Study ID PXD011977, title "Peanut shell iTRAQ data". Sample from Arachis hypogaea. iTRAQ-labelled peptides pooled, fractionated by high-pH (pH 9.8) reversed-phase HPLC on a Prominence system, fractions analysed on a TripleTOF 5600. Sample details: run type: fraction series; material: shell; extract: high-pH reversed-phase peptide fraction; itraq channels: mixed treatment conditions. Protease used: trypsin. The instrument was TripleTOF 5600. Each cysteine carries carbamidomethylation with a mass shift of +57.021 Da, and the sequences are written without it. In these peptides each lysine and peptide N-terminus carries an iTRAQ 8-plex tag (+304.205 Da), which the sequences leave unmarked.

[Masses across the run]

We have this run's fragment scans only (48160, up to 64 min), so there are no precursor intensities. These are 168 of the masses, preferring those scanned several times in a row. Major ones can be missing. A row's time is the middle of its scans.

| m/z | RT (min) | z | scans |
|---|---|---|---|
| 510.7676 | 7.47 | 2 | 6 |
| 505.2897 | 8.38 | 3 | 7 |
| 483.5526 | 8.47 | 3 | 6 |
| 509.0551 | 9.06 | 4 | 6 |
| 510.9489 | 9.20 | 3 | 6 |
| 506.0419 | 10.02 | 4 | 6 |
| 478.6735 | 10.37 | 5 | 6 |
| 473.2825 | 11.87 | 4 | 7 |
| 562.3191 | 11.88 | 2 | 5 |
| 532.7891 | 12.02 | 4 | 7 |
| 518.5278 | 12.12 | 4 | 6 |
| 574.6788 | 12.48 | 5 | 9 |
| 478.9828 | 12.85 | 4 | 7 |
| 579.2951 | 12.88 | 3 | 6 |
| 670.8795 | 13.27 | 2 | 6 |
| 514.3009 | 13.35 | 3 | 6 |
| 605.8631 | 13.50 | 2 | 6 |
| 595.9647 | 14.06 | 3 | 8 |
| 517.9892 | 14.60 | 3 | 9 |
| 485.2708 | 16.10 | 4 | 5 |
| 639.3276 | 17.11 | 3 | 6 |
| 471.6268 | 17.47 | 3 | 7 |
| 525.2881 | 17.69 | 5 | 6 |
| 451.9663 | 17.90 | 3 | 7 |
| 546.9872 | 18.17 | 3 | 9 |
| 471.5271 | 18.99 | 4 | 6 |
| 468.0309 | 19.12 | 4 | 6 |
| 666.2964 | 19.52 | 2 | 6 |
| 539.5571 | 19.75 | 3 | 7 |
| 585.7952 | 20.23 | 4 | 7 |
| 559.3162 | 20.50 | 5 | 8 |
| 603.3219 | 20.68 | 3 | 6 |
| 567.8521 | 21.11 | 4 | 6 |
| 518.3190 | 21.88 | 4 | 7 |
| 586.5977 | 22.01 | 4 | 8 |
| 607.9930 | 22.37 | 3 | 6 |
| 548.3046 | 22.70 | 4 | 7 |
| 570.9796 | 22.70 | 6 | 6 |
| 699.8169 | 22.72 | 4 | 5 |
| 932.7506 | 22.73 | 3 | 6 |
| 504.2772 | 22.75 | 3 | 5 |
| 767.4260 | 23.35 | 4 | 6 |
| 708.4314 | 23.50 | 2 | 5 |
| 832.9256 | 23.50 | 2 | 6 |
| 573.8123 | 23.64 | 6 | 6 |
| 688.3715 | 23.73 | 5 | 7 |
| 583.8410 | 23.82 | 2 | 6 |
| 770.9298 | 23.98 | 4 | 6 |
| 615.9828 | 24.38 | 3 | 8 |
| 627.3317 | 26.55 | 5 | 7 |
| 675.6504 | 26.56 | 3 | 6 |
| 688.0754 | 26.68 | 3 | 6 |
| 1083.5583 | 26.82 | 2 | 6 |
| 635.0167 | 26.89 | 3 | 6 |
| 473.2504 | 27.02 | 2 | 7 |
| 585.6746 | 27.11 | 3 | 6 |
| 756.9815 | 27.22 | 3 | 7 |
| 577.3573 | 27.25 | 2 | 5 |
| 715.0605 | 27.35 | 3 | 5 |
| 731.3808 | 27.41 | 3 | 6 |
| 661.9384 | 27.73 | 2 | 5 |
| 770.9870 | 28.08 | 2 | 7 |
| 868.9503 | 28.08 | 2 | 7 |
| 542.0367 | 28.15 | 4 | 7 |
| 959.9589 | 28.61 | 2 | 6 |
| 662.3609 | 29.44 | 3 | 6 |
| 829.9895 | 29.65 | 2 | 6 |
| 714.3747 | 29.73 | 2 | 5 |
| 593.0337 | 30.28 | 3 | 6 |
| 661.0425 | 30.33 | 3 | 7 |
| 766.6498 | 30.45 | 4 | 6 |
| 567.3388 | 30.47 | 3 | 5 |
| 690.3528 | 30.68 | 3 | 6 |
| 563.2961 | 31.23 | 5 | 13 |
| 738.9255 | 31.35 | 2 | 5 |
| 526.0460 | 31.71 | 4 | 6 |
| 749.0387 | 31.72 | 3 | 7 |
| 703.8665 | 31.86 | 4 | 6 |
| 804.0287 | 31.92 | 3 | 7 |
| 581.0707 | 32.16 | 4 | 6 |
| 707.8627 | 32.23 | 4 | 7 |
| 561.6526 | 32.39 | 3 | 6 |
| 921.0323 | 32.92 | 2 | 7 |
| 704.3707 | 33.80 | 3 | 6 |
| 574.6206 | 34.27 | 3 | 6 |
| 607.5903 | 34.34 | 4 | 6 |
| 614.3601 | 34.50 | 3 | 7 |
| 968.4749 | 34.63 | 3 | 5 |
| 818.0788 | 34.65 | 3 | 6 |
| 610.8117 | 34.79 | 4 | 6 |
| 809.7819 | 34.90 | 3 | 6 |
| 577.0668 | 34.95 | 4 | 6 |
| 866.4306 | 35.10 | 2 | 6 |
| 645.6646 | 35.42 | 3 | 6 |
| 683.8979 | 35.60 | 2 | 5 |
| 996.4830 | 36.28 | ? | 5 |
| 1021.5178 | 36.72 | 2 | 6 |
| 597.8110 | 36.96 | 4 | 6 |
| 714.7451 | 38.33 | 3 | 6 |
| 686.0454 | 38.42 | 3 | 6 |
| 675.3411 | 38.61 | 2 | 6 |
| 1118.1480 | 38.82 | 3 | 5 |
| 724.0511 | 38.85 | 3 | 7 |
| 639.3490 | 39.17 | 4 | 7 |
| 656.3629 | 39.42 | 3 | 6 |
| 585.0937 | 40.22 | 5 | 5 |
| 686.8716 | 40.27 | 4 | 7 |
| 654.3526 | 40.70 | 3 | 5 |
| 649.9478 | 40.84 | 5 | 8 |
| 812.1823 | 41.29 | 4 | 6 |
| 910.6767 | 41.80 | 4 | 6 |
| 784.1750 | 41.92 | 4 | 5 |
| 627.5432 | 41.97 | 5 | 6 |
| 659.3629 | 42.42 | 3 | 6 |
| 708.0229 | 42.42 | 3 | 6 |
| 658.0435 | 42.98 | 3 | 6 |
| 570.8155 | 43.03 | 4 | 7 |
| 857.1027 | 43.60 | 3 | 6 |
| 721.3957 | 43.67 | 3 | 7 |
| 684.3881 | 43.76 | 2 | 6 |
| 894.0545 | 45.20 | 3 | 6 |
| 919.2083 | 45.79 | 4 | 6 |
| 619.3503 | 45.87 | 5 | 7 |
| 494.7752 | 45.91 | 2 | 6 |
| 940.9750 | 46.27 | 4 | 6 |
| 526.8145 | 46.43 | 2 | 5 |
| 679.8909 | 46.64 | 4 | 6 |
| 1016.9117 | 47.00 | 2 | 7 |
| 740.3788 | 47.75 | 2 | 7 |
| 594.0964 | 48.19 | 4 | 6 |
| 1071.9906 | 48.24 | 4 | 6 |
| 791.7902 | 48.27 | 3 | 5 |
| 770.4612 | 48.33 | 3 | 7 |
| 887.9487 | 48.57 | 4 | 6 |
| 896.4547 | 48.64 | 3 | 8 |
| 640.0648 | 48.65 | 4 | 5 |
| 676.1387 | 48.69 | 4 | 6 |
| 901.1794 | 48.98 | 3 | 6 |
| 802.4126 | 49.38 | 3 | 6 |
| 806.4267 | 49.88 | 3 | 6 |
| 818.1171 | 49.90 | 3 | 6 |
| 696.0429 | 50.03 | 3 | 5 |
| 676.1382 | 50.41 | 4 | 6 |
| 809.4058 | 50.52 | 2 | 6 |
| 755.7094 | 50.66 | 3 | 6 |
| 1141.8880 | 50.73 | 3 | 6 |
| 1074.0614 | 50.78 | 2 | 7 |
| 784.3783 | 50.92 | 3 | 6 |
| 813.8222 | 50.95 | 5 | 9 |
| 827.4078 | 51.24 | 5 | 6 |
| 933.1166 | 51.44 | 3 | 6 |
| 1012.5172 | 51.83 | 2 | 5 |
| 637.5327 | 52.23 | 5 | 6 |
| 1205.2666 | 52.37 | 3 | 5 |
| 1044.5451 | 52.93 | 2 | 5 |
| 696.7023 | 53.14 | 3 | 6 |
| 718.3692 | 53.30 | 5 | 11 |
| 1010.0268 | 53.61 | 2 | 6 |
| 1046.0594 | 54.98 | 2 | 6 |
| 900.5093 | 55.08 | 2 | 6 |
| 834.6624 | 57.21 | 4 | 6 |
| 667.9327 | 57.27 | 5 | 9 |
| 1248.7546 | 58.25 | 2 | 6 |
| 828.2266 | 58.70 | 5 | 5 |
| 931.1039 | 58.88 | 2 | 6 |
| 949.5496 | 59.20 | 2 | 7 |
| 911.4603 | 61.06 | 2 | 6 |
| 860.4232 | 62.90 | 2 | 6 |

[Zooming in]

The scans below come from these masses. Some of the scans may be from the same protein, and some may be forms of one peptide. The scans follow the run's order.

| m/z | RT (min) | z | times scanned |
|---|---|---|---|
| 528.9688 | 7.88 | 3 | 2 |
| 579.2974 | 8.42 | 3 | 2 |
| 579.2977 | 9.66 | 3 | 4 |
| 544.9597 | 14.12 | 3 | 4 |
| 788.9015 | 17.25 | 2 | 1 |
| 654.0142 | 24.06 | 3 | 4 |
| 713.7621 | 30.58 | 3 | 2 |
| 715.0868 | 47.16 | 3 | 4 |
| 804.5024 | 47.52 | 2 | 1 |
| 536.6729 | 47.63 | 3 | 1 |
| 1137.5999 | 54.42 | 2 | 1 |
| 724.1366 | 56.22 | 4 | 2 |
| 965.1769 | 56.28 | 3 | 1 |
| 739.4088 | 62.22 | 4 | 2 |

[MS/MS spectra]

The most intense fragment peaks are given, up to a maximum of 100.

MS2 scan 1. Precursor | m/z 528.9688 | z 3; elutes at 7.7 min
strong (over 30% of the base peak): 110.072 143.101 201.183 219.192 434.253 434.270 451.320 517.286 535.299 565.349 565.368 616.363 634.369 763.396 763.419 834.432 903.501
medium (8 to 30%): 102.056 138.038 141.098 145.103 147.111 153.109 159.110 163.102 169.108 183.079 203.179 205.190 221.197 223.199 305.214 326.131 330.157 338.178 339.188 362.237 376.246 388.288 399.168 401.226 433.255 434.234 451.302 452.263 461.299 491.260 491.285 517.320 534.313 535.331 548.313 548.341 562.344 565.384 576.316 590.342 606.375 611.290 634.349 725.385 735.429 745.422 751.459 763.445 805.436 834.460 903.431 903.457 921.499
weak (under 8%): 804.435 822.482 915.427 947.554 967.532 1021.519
Fragment annotation: 102.056 [imm(E)], 305.214 [whole tag], 434.253 [b1], 451.320 [y1], 517.286 [b2-H2O], 535.299 [b2], 548.341 [y2-NH3], 565.368 [y2], 606.375 [a3], 616.363 [b3-H2O], 634.369 [b3], 751.459 [y4], 763.419 [b4], 834.460 [b5], 903.457 [b6-H2O], 921.499 [b6]
Candidates: {"ETVEASVNK": 0.99}
From: 3-methyl-2-oxobutanoate dehydrogenase (2-methylpropanoyl-transferring) (Ahy_A05g023037, A0A445D2C3)

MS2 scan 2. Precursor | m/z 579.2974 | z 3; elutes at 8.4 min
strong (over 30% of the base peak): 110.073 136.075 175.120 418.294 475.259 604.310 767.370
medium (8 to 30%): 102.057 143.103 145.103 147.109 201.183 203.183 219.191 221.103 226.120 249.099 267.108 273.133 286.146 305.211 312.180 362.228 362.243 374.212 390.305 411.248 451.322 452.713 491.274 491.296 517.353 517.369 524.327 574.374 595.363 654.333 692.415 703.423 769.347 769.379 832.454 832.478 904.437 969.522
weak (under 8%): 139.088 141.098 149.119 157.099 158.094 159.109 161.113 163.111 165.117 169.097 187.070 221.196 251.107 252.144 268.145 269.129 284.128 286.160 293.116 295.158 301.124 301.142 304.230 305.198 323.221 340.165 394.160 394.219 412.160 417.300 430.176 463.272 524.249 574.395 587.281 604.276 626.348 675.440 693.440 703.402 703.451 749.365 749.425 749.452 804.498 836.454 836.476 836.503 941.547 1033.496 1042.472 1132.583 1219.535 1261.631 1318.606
Fragment annotation: 102.057 [imm(E)], 110.073 [imm(H)], 136.075 [imm(Y)], 158.094 [y1-NH3], 175.120 [y1], 187.070 [internal-GE], 249.099 [internal-EH-H2O], 267.108 [internal-EH], 286.146 [y2-NH3], 293.116 [internal-YE], 305.211 [whole tag], 374.212 [y3], 390.305 [a1], 394.160 [internal-YET], 412.160 [internal-EHY-H2O], 418.294 [b1], 430.176 [internal-EHY], 452.713 [y7²⁺], 475.259 [y4], 517.369 [b2], 574.395 [b3], 587.281 [y5-NH3], 604.310 [y5], 675.440 [a4], 703.423 [b4], 749.365 [y6-H2O], 767.370 [y6], 832.478 [b5], 904.437 [y7], 969.522 [b6], 1132.583 [b7], 1219.535 [y10], 1261.631 [b8], 1318.606 [y11]
Candidates: {"IVGEEHYETAQR": 0.99}
From: ATP synthase subunit beta, plastid (Ahy_B02g059665, A0A445AGZ1)

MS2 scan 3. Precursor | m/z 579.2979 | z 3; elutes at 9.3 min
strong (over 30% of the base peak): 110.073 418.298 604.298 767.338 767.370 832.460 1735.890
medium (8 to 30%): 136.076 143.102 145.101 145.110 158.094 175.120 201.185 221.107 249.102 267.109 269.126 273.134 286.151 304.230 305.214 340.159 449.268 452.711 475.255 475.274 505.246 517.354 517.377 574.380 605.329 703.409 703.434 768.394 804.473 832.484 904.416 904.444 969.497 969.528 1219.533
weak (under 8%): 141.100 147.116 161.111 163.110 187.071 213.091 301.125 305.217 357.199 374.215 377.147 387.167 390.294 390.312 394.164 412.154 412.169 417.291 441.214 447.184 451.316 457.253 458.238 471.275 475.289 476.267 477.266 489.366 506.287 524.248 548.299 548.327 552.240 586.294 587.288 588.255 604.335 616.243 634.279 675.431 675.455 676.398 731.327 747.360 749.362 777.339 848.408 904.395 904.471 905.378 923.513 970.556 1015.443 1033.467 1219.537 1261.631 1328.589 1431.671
Same precursor as scan 2. The peaks in common include scan 2's y1, y3, y4, y5, y6, y7, y7²⁺ and y10.
Fragment annotation: 110.073 [imm(H)], 136.076 [imm(Y)], 158.094 [y1-NH3], 175.120 [y1], 187.071 [internal-GE], 267.109 [internal-EH], 286.151 [y2-NH3], 305.214 [whole tag], 374.215 [y3], 418.298 [b1], 452.711 [y7²⁺], 457.253 [y4-H2O], 458.238 [y4-NH3], 475.255 [y4], 476.267 [b6-H2O²⁺], 489.366 [a2], 574.380 [b3], 586.294 [y5-H2O], 587.288 [y5-NH3], 604.298 [y5], 675.431 [a4], 703.434 [b4], 749.362 [y6-H2O], 767.370 [y6], 804.473 [a5], 832.484 [b5], 904.416 [y7], 969.528 [b6], 1015.443 [y8-H2O], 1033.467 [y8], 1219.533 [y10], 1261.631 [b8], 1735.890 [prec]
Candidates: {"IVGEEHYETAQR": 0.99}
From: ATP synthase subunit beta, plastid (Ahy_B02g059665, A0A445AGZ1)

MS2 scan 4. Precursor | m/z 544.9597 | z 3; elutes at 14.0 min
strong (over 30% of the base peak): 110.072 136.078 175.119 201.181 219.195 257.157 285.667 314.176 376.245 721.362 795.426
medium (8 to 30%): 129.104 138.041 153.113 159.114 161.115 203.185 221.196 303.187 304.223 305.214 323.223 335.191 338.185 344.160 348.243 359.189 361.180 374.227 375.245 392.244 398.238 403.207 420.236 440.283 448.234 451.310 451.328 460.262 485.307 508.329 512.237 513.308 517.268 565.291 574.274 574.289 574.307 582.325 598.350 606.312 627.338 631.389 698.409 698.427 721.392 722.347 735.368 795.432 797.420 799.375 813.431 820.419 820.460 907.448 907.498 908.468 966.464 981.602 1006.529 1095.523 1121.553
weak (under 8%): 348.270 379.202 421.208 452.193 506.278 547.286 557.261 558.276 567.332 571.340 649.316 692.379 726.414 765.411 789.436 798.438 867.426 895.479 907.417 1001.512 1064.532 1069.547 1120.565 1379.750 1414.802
Fragment annotation: 110.072 [imm(H)], 175.119 [y1], 257.157 [b2²⁺], 285.667 [b3²⁺], 314.176 [b4²⁺], 344.160 [y3-NH3], 361.180 [y3], 376.245 [b1], 485.307 [a2], 513.308 [b2], 517.268 [y5], 557.261 [y6-NH3], 574.289 [y6], 627.338 [b4], 721.362 [y7], 726.414 [b5], 795.432 [b6-H2O], 813.431 [b6], 820.419 [y8], 907.448 [y9], 1006.529 [y10], 1120.565 [y12]
Candidates: {"AHGGVSVFGGVGER": 0.99}
From: ATP synthase subunit beta, plastid (Ahy_B02g059665, A0A445AGZ1)

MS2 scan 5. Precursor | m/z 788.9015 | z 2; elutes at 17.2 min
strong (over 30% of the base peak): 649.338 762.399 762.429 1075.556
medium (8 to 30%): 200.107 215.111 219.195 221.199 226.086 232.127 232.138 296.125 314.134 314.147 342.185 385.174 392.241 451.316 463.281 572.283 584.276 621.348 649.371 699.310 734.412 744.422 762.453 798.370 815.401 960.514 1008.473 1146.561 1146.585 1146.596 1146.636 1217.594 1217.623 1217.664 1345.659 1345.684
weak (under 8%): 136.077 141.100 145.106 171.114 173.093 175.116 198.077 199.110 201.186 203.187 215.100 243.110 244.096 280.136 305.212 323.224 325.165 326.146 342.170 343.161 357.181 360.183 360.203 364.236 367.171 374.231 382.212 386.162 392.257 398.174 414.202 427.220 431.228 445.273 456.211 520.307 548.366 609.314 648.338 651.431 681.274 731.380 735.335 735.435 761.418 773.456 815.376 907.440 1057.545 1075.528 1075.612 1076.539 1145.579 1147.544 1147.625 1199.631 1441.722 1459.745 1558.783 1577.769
Fragment annotation: 215.100 [y2-NH3], 232.127 [y2], 296.125 [internal-PTD-H2O], 305.212 [whole tag], 314.134 [internal-PTD], 314.147 [internal-AQN], 343.161 [y3-NH3], 360.183 [y3], 385.174 [internal-PTDA], 392.241 [b1], 414.202 [y4-NH3], 427.220 [internal-LPTD], 431.228 [y4], 445.273 [b2-H2O], 456.211 [internal-PTDAA], 463.281 [b2], 520.307 [b3], 621.348 [a4], 649.338 [b4], 744.422 [b5-H2O], 762.429 [b5], 798.370 [y8-NH3], 815.401 [y8], 960.514 [b7], 1057.545 [b8-H2O], 1075.556 [b8], 1146.596 [b9], 1199.631 [b10-H2O], 1217.623 [b10], 1345.684 [b11], 1441.722 [b12-H2O], 1459.745 [b12]
Candidates: {"SAGELPTDAAQNV": 0.99}
From: Rhomboid-like protein (Ahy_B09g099075, A0A444XTM6)

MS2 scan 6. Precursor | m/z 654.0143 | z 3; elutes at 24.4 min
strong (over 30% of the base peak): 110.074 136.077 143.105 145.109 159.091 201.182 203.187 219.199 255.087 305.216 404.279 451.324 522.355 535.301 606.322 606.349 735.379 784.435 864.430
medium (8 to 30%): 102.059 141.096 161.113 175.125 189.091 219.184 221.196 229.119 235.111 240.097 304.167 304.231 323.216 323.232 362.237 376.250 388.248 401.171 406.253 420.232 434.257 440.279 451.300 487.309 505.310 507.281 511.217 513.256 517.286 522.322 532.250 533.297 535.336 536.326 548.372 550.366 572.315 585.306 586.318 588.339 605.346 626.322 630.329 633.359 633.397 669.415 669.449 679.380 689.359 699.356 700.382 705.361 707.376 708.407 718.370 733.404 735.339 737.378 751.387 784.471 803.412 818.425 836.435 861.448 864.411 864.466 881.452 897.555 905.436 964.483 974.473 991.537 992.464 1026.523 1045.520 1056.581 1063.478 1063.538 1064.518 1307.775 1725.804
Fragment annotation: 406.253 [b1], 451.324 [y1], 517.286 [b2-H2O], 522.355 [y2], 535.301 [b2], 588.339 [b3-H2O], 606.349 [b3], 669.415 [y3], 735.379 [b4], 784.435 [y4], 864.430 [b5], 974.473 [b6-H2O], 1045.520 [b7-H2O], 1063.538 [b7]
Candidates: {"TEAEEQALDFAK": 0.99}
From: Cinnamoyl-CoA reductase (DS421_19g636730, A0A6B9V3N5)

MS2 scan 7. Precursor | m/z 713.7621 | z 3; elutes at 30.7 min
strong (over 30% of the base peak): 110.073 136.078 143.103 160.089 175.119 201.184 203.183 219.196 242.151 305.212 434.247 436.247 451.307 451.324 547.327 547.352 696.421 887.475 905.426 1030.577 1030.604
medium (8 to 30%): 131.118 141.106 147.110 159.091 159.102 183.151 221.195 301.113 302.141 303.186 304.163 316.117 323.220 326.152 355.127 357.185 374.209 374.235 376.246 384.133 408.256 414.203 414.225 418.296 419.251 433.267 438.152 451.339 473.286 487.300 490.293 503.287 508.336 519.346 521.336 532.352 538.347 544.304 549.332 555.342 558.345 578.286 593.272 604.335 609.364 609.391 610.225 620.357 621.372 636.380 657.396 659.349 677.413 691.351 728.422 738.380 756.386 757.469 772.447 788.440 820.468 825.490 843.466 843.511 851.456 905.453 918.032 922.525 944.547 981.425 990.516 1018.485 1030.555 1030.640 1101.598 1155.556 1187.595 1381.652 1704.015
Fragment annotation: 136.078 [imm(Y)], 175.119 [y1], 305.212 [whole tag], 357.185 [y3-NH3], 374.209 [y3], 408.256 [a1], 436.247 [b1], 487.300 [y4], 521.336 [a2], 549.332 [b2], 555.342 [b5²⁺], 558.345 [y5], 620.357 [b3], 657.396 [y6], 820.468 [y7], 1030.604 [y9], 1704.015 [y13]
Candidates: {"MIAGKPLYVALAQR": 0.99}
From: Polyadenylate-binding protein (Ahy_A06g030930, A0A445CXW8)

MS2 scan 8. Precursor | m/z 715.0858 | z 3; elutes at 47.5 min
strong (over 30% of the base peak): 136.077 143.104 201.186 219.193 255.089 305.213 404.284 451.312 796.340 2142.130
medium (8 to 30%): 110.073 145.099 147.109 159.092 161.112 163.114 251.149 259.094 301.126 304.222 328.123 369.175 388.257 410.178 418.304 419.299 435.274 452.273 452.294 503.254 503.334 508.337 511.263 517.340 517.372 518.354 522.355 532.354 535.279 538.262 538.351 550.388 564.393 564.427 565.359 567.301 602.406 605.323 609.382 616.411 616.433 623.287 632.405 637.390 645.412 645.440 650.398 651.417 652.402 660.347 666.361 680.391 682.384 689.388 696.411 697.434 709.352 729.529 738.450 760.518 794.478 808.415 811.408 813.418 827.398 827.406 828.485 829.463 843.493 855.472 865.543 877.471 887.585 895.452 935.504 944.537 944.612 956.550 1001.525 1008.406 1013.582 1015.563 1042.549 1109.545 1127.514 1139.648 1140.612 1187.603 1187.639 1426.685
Fragment annotation: 159.092 [imm(W)], 305.213 [whole tag], 404.284 [b1], 451.312 [y1], 517.372 [b2], 564.393 [y2], 616.433 [b3], 729.529 [b4], 887.585 [b6], 944.612 [b7], 1013.582 [y7]
Candidates: {"VIVLGTGWGGTSFLK": 0.99}
From: NADH:ubiquinone reductase (non-electrogenic) (Ahy_B08g093586, A0A444Y6G6)

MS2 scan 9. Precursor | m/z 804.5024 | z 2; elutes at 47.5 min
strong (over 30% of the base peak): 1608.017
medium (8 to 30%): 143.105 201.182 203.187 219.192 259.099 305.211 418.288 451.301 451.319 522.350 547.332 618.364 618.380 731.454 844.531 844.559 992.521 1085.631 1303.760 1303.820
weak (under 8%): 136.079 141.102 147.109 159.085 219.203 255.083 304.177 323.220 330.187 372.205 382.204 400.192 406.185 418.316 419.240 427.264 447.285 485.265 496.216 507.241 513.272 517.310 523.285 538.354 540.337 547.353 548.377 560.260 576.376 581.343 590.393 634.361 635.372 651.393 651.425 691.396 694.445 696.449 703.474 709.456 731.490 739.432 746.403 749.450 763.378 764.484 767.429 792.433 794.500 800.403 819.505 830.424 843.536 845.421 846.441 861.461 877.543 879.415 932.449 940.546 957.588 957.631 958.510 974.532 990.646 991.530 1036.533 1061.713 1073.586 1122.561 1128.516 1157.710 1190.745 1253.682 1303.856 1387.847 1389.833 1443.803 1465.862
Fragment annotation: 305.211 [whole tag], 418.288 [b1], 451.319 [y1], 522.350 [y2], 547.332 [b2], 618.380 [b3], 634.361 [y3-NH3], 651.393 [y3], 731.454 [b4], 764.484 [y4], 844.531 [b5], 957.631 [b6], 990.646 [y6], 1157.710 [b8], 1190.745 [y8], 1608.017 [prec]
Candidates: {"LEALLLEAK": 0.99}
From: ER membrane protein complex subunit 2 (Ahy_B06g081183, A0A444YKC4)

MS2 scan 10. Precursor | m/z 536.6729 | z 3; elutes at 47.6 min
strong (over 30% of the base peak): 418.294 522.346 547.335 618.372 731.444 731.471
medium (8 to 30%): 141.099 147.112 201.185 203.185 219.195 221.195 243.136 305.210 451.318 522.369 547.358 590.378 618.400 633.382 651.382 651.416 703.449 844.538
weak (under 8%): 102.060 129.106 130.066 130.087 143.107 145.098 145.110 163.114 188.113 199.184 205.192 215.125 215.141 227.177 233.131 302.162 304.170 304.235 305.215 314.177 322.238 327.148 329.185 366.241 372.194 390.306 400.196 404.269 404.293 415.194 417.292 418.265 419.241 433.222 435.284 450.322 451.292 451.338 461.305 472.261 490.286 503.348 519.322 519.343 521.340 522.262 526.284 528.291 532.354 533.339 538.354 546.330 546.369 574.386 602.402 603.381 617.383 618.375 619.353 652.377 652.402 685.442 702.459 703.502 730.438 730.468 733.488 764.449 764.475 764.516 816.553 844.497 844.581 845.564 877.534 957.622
The same neutral mass as scan 9, in a different charge state and at about the same time. Recurring here: that scan's b1, b2, b3, b5, b6, y1, y2 and y4.
Fragment annotation: 305.210 [whole tag], 390.306 [a1], 418.294 [b1], 451.318 [y1], 519.343 [a2], 522.346 [y2], 547.335 [b2], 590.378 [a3], 618.375 [b3], 633.382 [y3-H2O], 764.475 [y4], 844.538 [b5], 957.622 [b6]
Candidates: {"LEALLLEAK": 0.99}
From: ER membrane protein complex subunit 2 (Ahy_B06g081183, A0A444YKC4)

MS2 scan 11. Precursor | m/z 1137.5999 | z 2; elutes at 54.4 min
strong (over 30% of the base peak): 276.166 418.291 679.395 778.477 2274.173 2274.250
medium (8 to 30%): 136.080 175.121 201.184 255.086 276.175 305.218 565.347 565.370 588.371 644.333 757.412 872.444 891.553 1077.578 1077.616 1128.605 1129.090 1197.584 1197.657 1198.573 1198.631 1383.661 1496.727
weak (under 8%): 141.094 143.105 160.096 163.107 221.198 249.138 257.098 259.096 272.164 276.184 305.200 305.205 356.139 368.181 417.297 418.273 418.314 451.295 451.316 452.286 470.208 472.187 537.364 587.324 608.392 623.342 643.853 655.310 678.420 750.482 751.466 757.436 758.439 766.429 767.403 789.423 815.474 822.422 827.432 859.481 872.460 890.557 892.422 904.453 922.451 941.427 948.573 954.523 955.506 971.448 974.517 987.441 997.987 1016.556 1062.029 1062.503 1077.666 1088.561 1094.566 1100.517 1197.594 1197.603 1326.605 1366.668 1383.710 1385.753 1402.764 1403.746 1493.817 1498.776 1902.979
Fragment annotation: 175.121 [y1], 276.166 [y2], 418.291 [b1], 537.364 [a2], 565.370 [b2], 644.333 [y6], 655.310 [y12-NH3²⁺], 679.395 [b3], 750.482 [a4], 757.412 [y7], 778.477 [b4], 789.423 [y15-H2O²⁺], 872.444 [y8], 891.553 [b5], 948.573 [b6], 1077.616 [b7], 1128.605 [prec-H2O²⁺], 1129.090 [prec-NH3²⁺], 1197.603 [y11], 1366.668 [y13-NH3], 1383.661 [y13], 1385.753 [b10-NH3], 1402.764 [b10], 1496.727 [y14]
Candidates: {"IFNVLGEPIDN(+0.98)LGPVDTR": 0.99}
From: ATP synthase subunit beta, plastid (Ahy_B02g059665, A0A445AGZ1)

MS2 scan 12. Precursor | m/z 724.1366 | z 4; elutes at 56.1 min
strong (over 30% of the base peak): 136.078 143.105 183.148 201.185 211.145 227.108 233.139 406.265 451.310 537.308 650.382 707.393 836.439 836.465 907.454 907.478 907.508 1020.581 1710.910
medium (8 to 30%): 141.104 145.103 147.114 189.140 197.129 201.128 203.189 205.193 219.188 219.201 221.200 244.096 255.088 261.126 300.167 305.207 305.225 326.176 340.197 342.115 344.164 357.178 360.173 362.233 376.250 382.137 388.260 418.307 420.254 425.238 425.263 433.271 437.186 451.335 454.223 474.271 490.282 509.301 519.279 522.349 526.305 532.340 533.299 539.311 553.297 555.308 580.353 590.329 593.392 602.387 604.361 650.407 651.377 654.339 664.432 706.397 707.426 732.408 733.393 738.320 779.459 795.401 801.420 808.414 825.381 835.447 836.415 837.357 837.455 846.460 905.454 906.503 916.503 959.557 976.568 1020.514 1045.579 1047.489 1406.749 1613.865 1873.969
Fragment annotation: 136.078 [imm(Y)], 305.207 [whole tag], 406.265 [b1], 425.238 [internal-PLVD], 451.310 [y1], 509.301 [a2], 519.279 [b2-H2O], 522.349 [y2], 537.308 [b2], 553.297 [internal-PLVDQ], 593.392 [y3], 650.382 [b3], 664.432 [y4], 707.393 [b4], 779.459 [y5], 836.439 [b5], 907.478 [b6], 916.503 [y6], 1020.581 [b7], 1613.865 [y12], 1710.910 [y13], 1873.969 [y14]
Candidates: {"TMLGEALYPLVDQLEHDAAAK": 0.99}
From: Polyadenylate-binding protein (Ahy_A06g030930, A0A445CXW8)

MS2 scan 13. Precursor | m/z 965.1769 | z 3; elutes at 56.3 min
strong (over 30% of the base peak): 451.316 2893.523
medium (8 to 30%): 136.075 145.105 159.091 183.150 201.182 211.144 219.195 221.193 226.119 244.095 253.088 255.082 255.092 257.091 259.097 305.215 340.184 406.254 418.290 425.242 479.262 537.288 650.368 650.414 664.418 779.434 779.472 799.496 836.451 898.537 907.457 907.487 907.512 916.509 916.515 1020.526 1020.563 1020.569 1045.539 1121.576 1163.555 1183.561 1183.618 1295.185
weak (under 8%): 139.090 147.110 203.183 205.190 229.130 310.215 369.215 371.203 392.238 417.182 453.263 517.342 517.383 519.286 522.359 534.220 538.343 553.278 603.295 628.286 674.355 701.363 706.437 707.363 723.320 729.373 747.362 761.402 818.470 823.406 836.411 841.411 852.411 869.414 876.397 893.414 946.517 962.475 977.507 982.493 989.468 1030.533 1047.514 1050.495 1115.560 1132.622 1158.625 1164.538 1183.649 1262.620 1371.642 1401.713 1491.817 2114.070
Same neutral mass as scan 12, in a different charge state and at about the same time. Recurring here: scan 12's b3, b5, b6, b7, y1, y2, y4 and y6.
Fragment annotation: 136.075 [imm(Y)], 406.254 [b1], 451.316 [y1], 519.286 [b2-H2O], 522.359 [y2], 537.288 [b2], 650.368 [b3], 664.418 [y4], 701.363 [y10²⁺], 836.451 [b5], 907.487 [b6], 916.515 [y6], 1020.563 [y16-H2O²⁺], 1020.569 [b7], 1045.539 [y7], 1115.560 [b17²⁺], 1158.625 [y8], 1183.618 [b8], 1401.713 [y10], 2893.523 [prec]
Candidates: {"TMLGEALYPLVDQLEHDAAAK": 0.98}
From: Polyadenylate-binding protein (Ahy_A06g030930, A0A445CXW8)

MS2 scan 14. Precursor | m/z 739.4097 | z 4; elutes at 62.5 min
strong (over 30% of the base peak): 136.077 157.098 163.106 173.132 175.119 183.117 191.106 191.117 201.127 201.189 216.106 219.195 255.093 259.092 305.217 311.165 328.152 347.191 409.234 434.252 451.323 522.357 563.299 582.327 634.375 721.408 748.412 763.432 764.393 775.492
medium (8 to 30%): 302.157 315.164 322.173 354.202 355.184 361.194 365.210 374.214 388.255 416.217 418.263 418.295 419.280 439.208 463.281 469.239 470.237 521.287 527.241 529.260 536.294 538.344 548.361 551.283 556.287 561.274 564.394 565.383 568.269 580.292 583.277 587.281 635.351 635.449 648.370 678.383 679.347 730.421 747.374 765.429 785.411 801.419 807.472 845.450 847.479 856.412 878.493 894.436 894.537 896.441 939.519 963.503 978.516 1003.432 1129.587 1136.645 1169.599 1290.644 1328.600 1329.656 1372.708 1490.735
Fragment annotation: 434.252 [b1], 451.323 [y1], 521.287 [b2], 522.357 [y2], 634.375 [b3], 635.449 [y3], 748.412 [b4], 807.472 [y5], 847.479 [b5], 894.537 [y6], 1290.644 [b10-H2O], 1490.735 [b12-H2O]
Candidates: {"ESLNVSETGSLSIVVLGASGDLAK": 0.90}
From: Glucose-6-phosphate 1-dehydrogenase (Ahy_A01g003929, A0A445EUJ0)

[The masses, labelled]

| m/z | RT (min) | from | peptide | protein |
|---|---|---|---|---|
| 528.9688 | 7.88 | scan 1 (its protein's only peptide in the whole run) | ETVEASVNK | 3-methyl-2-oxobutanoate dehydrogenase (2-methylpropanoyl-transferring) (A0A445D2C3) (rests on one peptide) |
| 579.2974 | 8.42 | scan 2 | IVGEEHYETAQR | ATP synthase subunit beta, plastid (A0A445AGZ1) |
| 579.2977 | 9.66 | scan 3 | IVGEEHYETAQR | ATP synthase subunit beta, plastid (A0A445AGZ1) |
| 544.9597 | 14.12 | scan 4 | AHGGVSVFGGVGER | ATP synthase subunit beta, plastid (A0A445AGZ1) |
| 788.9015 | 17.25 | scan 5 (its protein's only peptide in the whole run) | SAGELPTDAAQNV | Rhomboid-like protein (A0A444XTM6) (rests on one peptide) |
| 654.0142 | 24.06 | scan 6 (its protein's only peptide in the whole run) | TEAEEQALDFAK | Cinnamoyl-CoA reductase (A0A6B9V3N5) (rests on one peptide) |
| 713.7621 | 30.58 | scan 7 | MIAGKPLYVALAQR | Polyadenylate-binding protein (A0A445CXW8) |
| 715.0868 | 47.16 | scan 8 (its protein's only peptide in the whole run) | VIVLGTGWGGTSFLK | NADH:ubiquinone reductase (non-electrogenic) (A0A444Y6G6) (rests on one peptide) |
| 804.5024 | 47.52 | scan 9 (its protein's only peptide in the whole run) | LEALLLEAK | ER membrane protein complex subunit 2 (A0A444YKC4) (rests on one peptide) |
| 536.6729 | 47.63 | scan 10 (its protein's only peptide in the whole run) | LEALLLEAK | ER membrane protein complex subunit 2 (A0A444YKC4) (rests on one peptide) |
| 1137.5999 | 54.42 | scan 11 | IFNVLGEPIDN(+0.98)LGPVDTR | ATP synthase subunit beta, plastid (A0A445AGZ1) |
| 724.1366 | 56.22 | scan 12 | TMLGEALYPLVDQLEHDAAAK | Polyadenylate-binding protein (A0A445CXW8) |
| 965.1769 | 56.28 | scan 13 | TMLGEALYPLVDQLEHDAAAK | Polyadenylate-binding protein (A0A445CXW8) |
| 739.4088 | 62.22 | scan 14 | ESLNVSETGSLSIVVLGASGDLAK | Glucose-6-phosphate 1-dehydrogenase (A0A445EUJ0) |

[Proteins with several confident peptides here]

- Scans 2, 3, 4 and 11: 3 peptides of ATP synthase subunit beta, plastid (Ahy_B02g059665, A0A445AGZ1). These scans cover residues 104-121, 186-199 and 373-384 of its 617 residues.
- Scans 7, 12 and 13: 2 peptides of Polyadenylate-binding protein (Ahy_A06g030930, A0A445CXW8). These scans cover residues 388-401 and 580-600 of its 659 residues.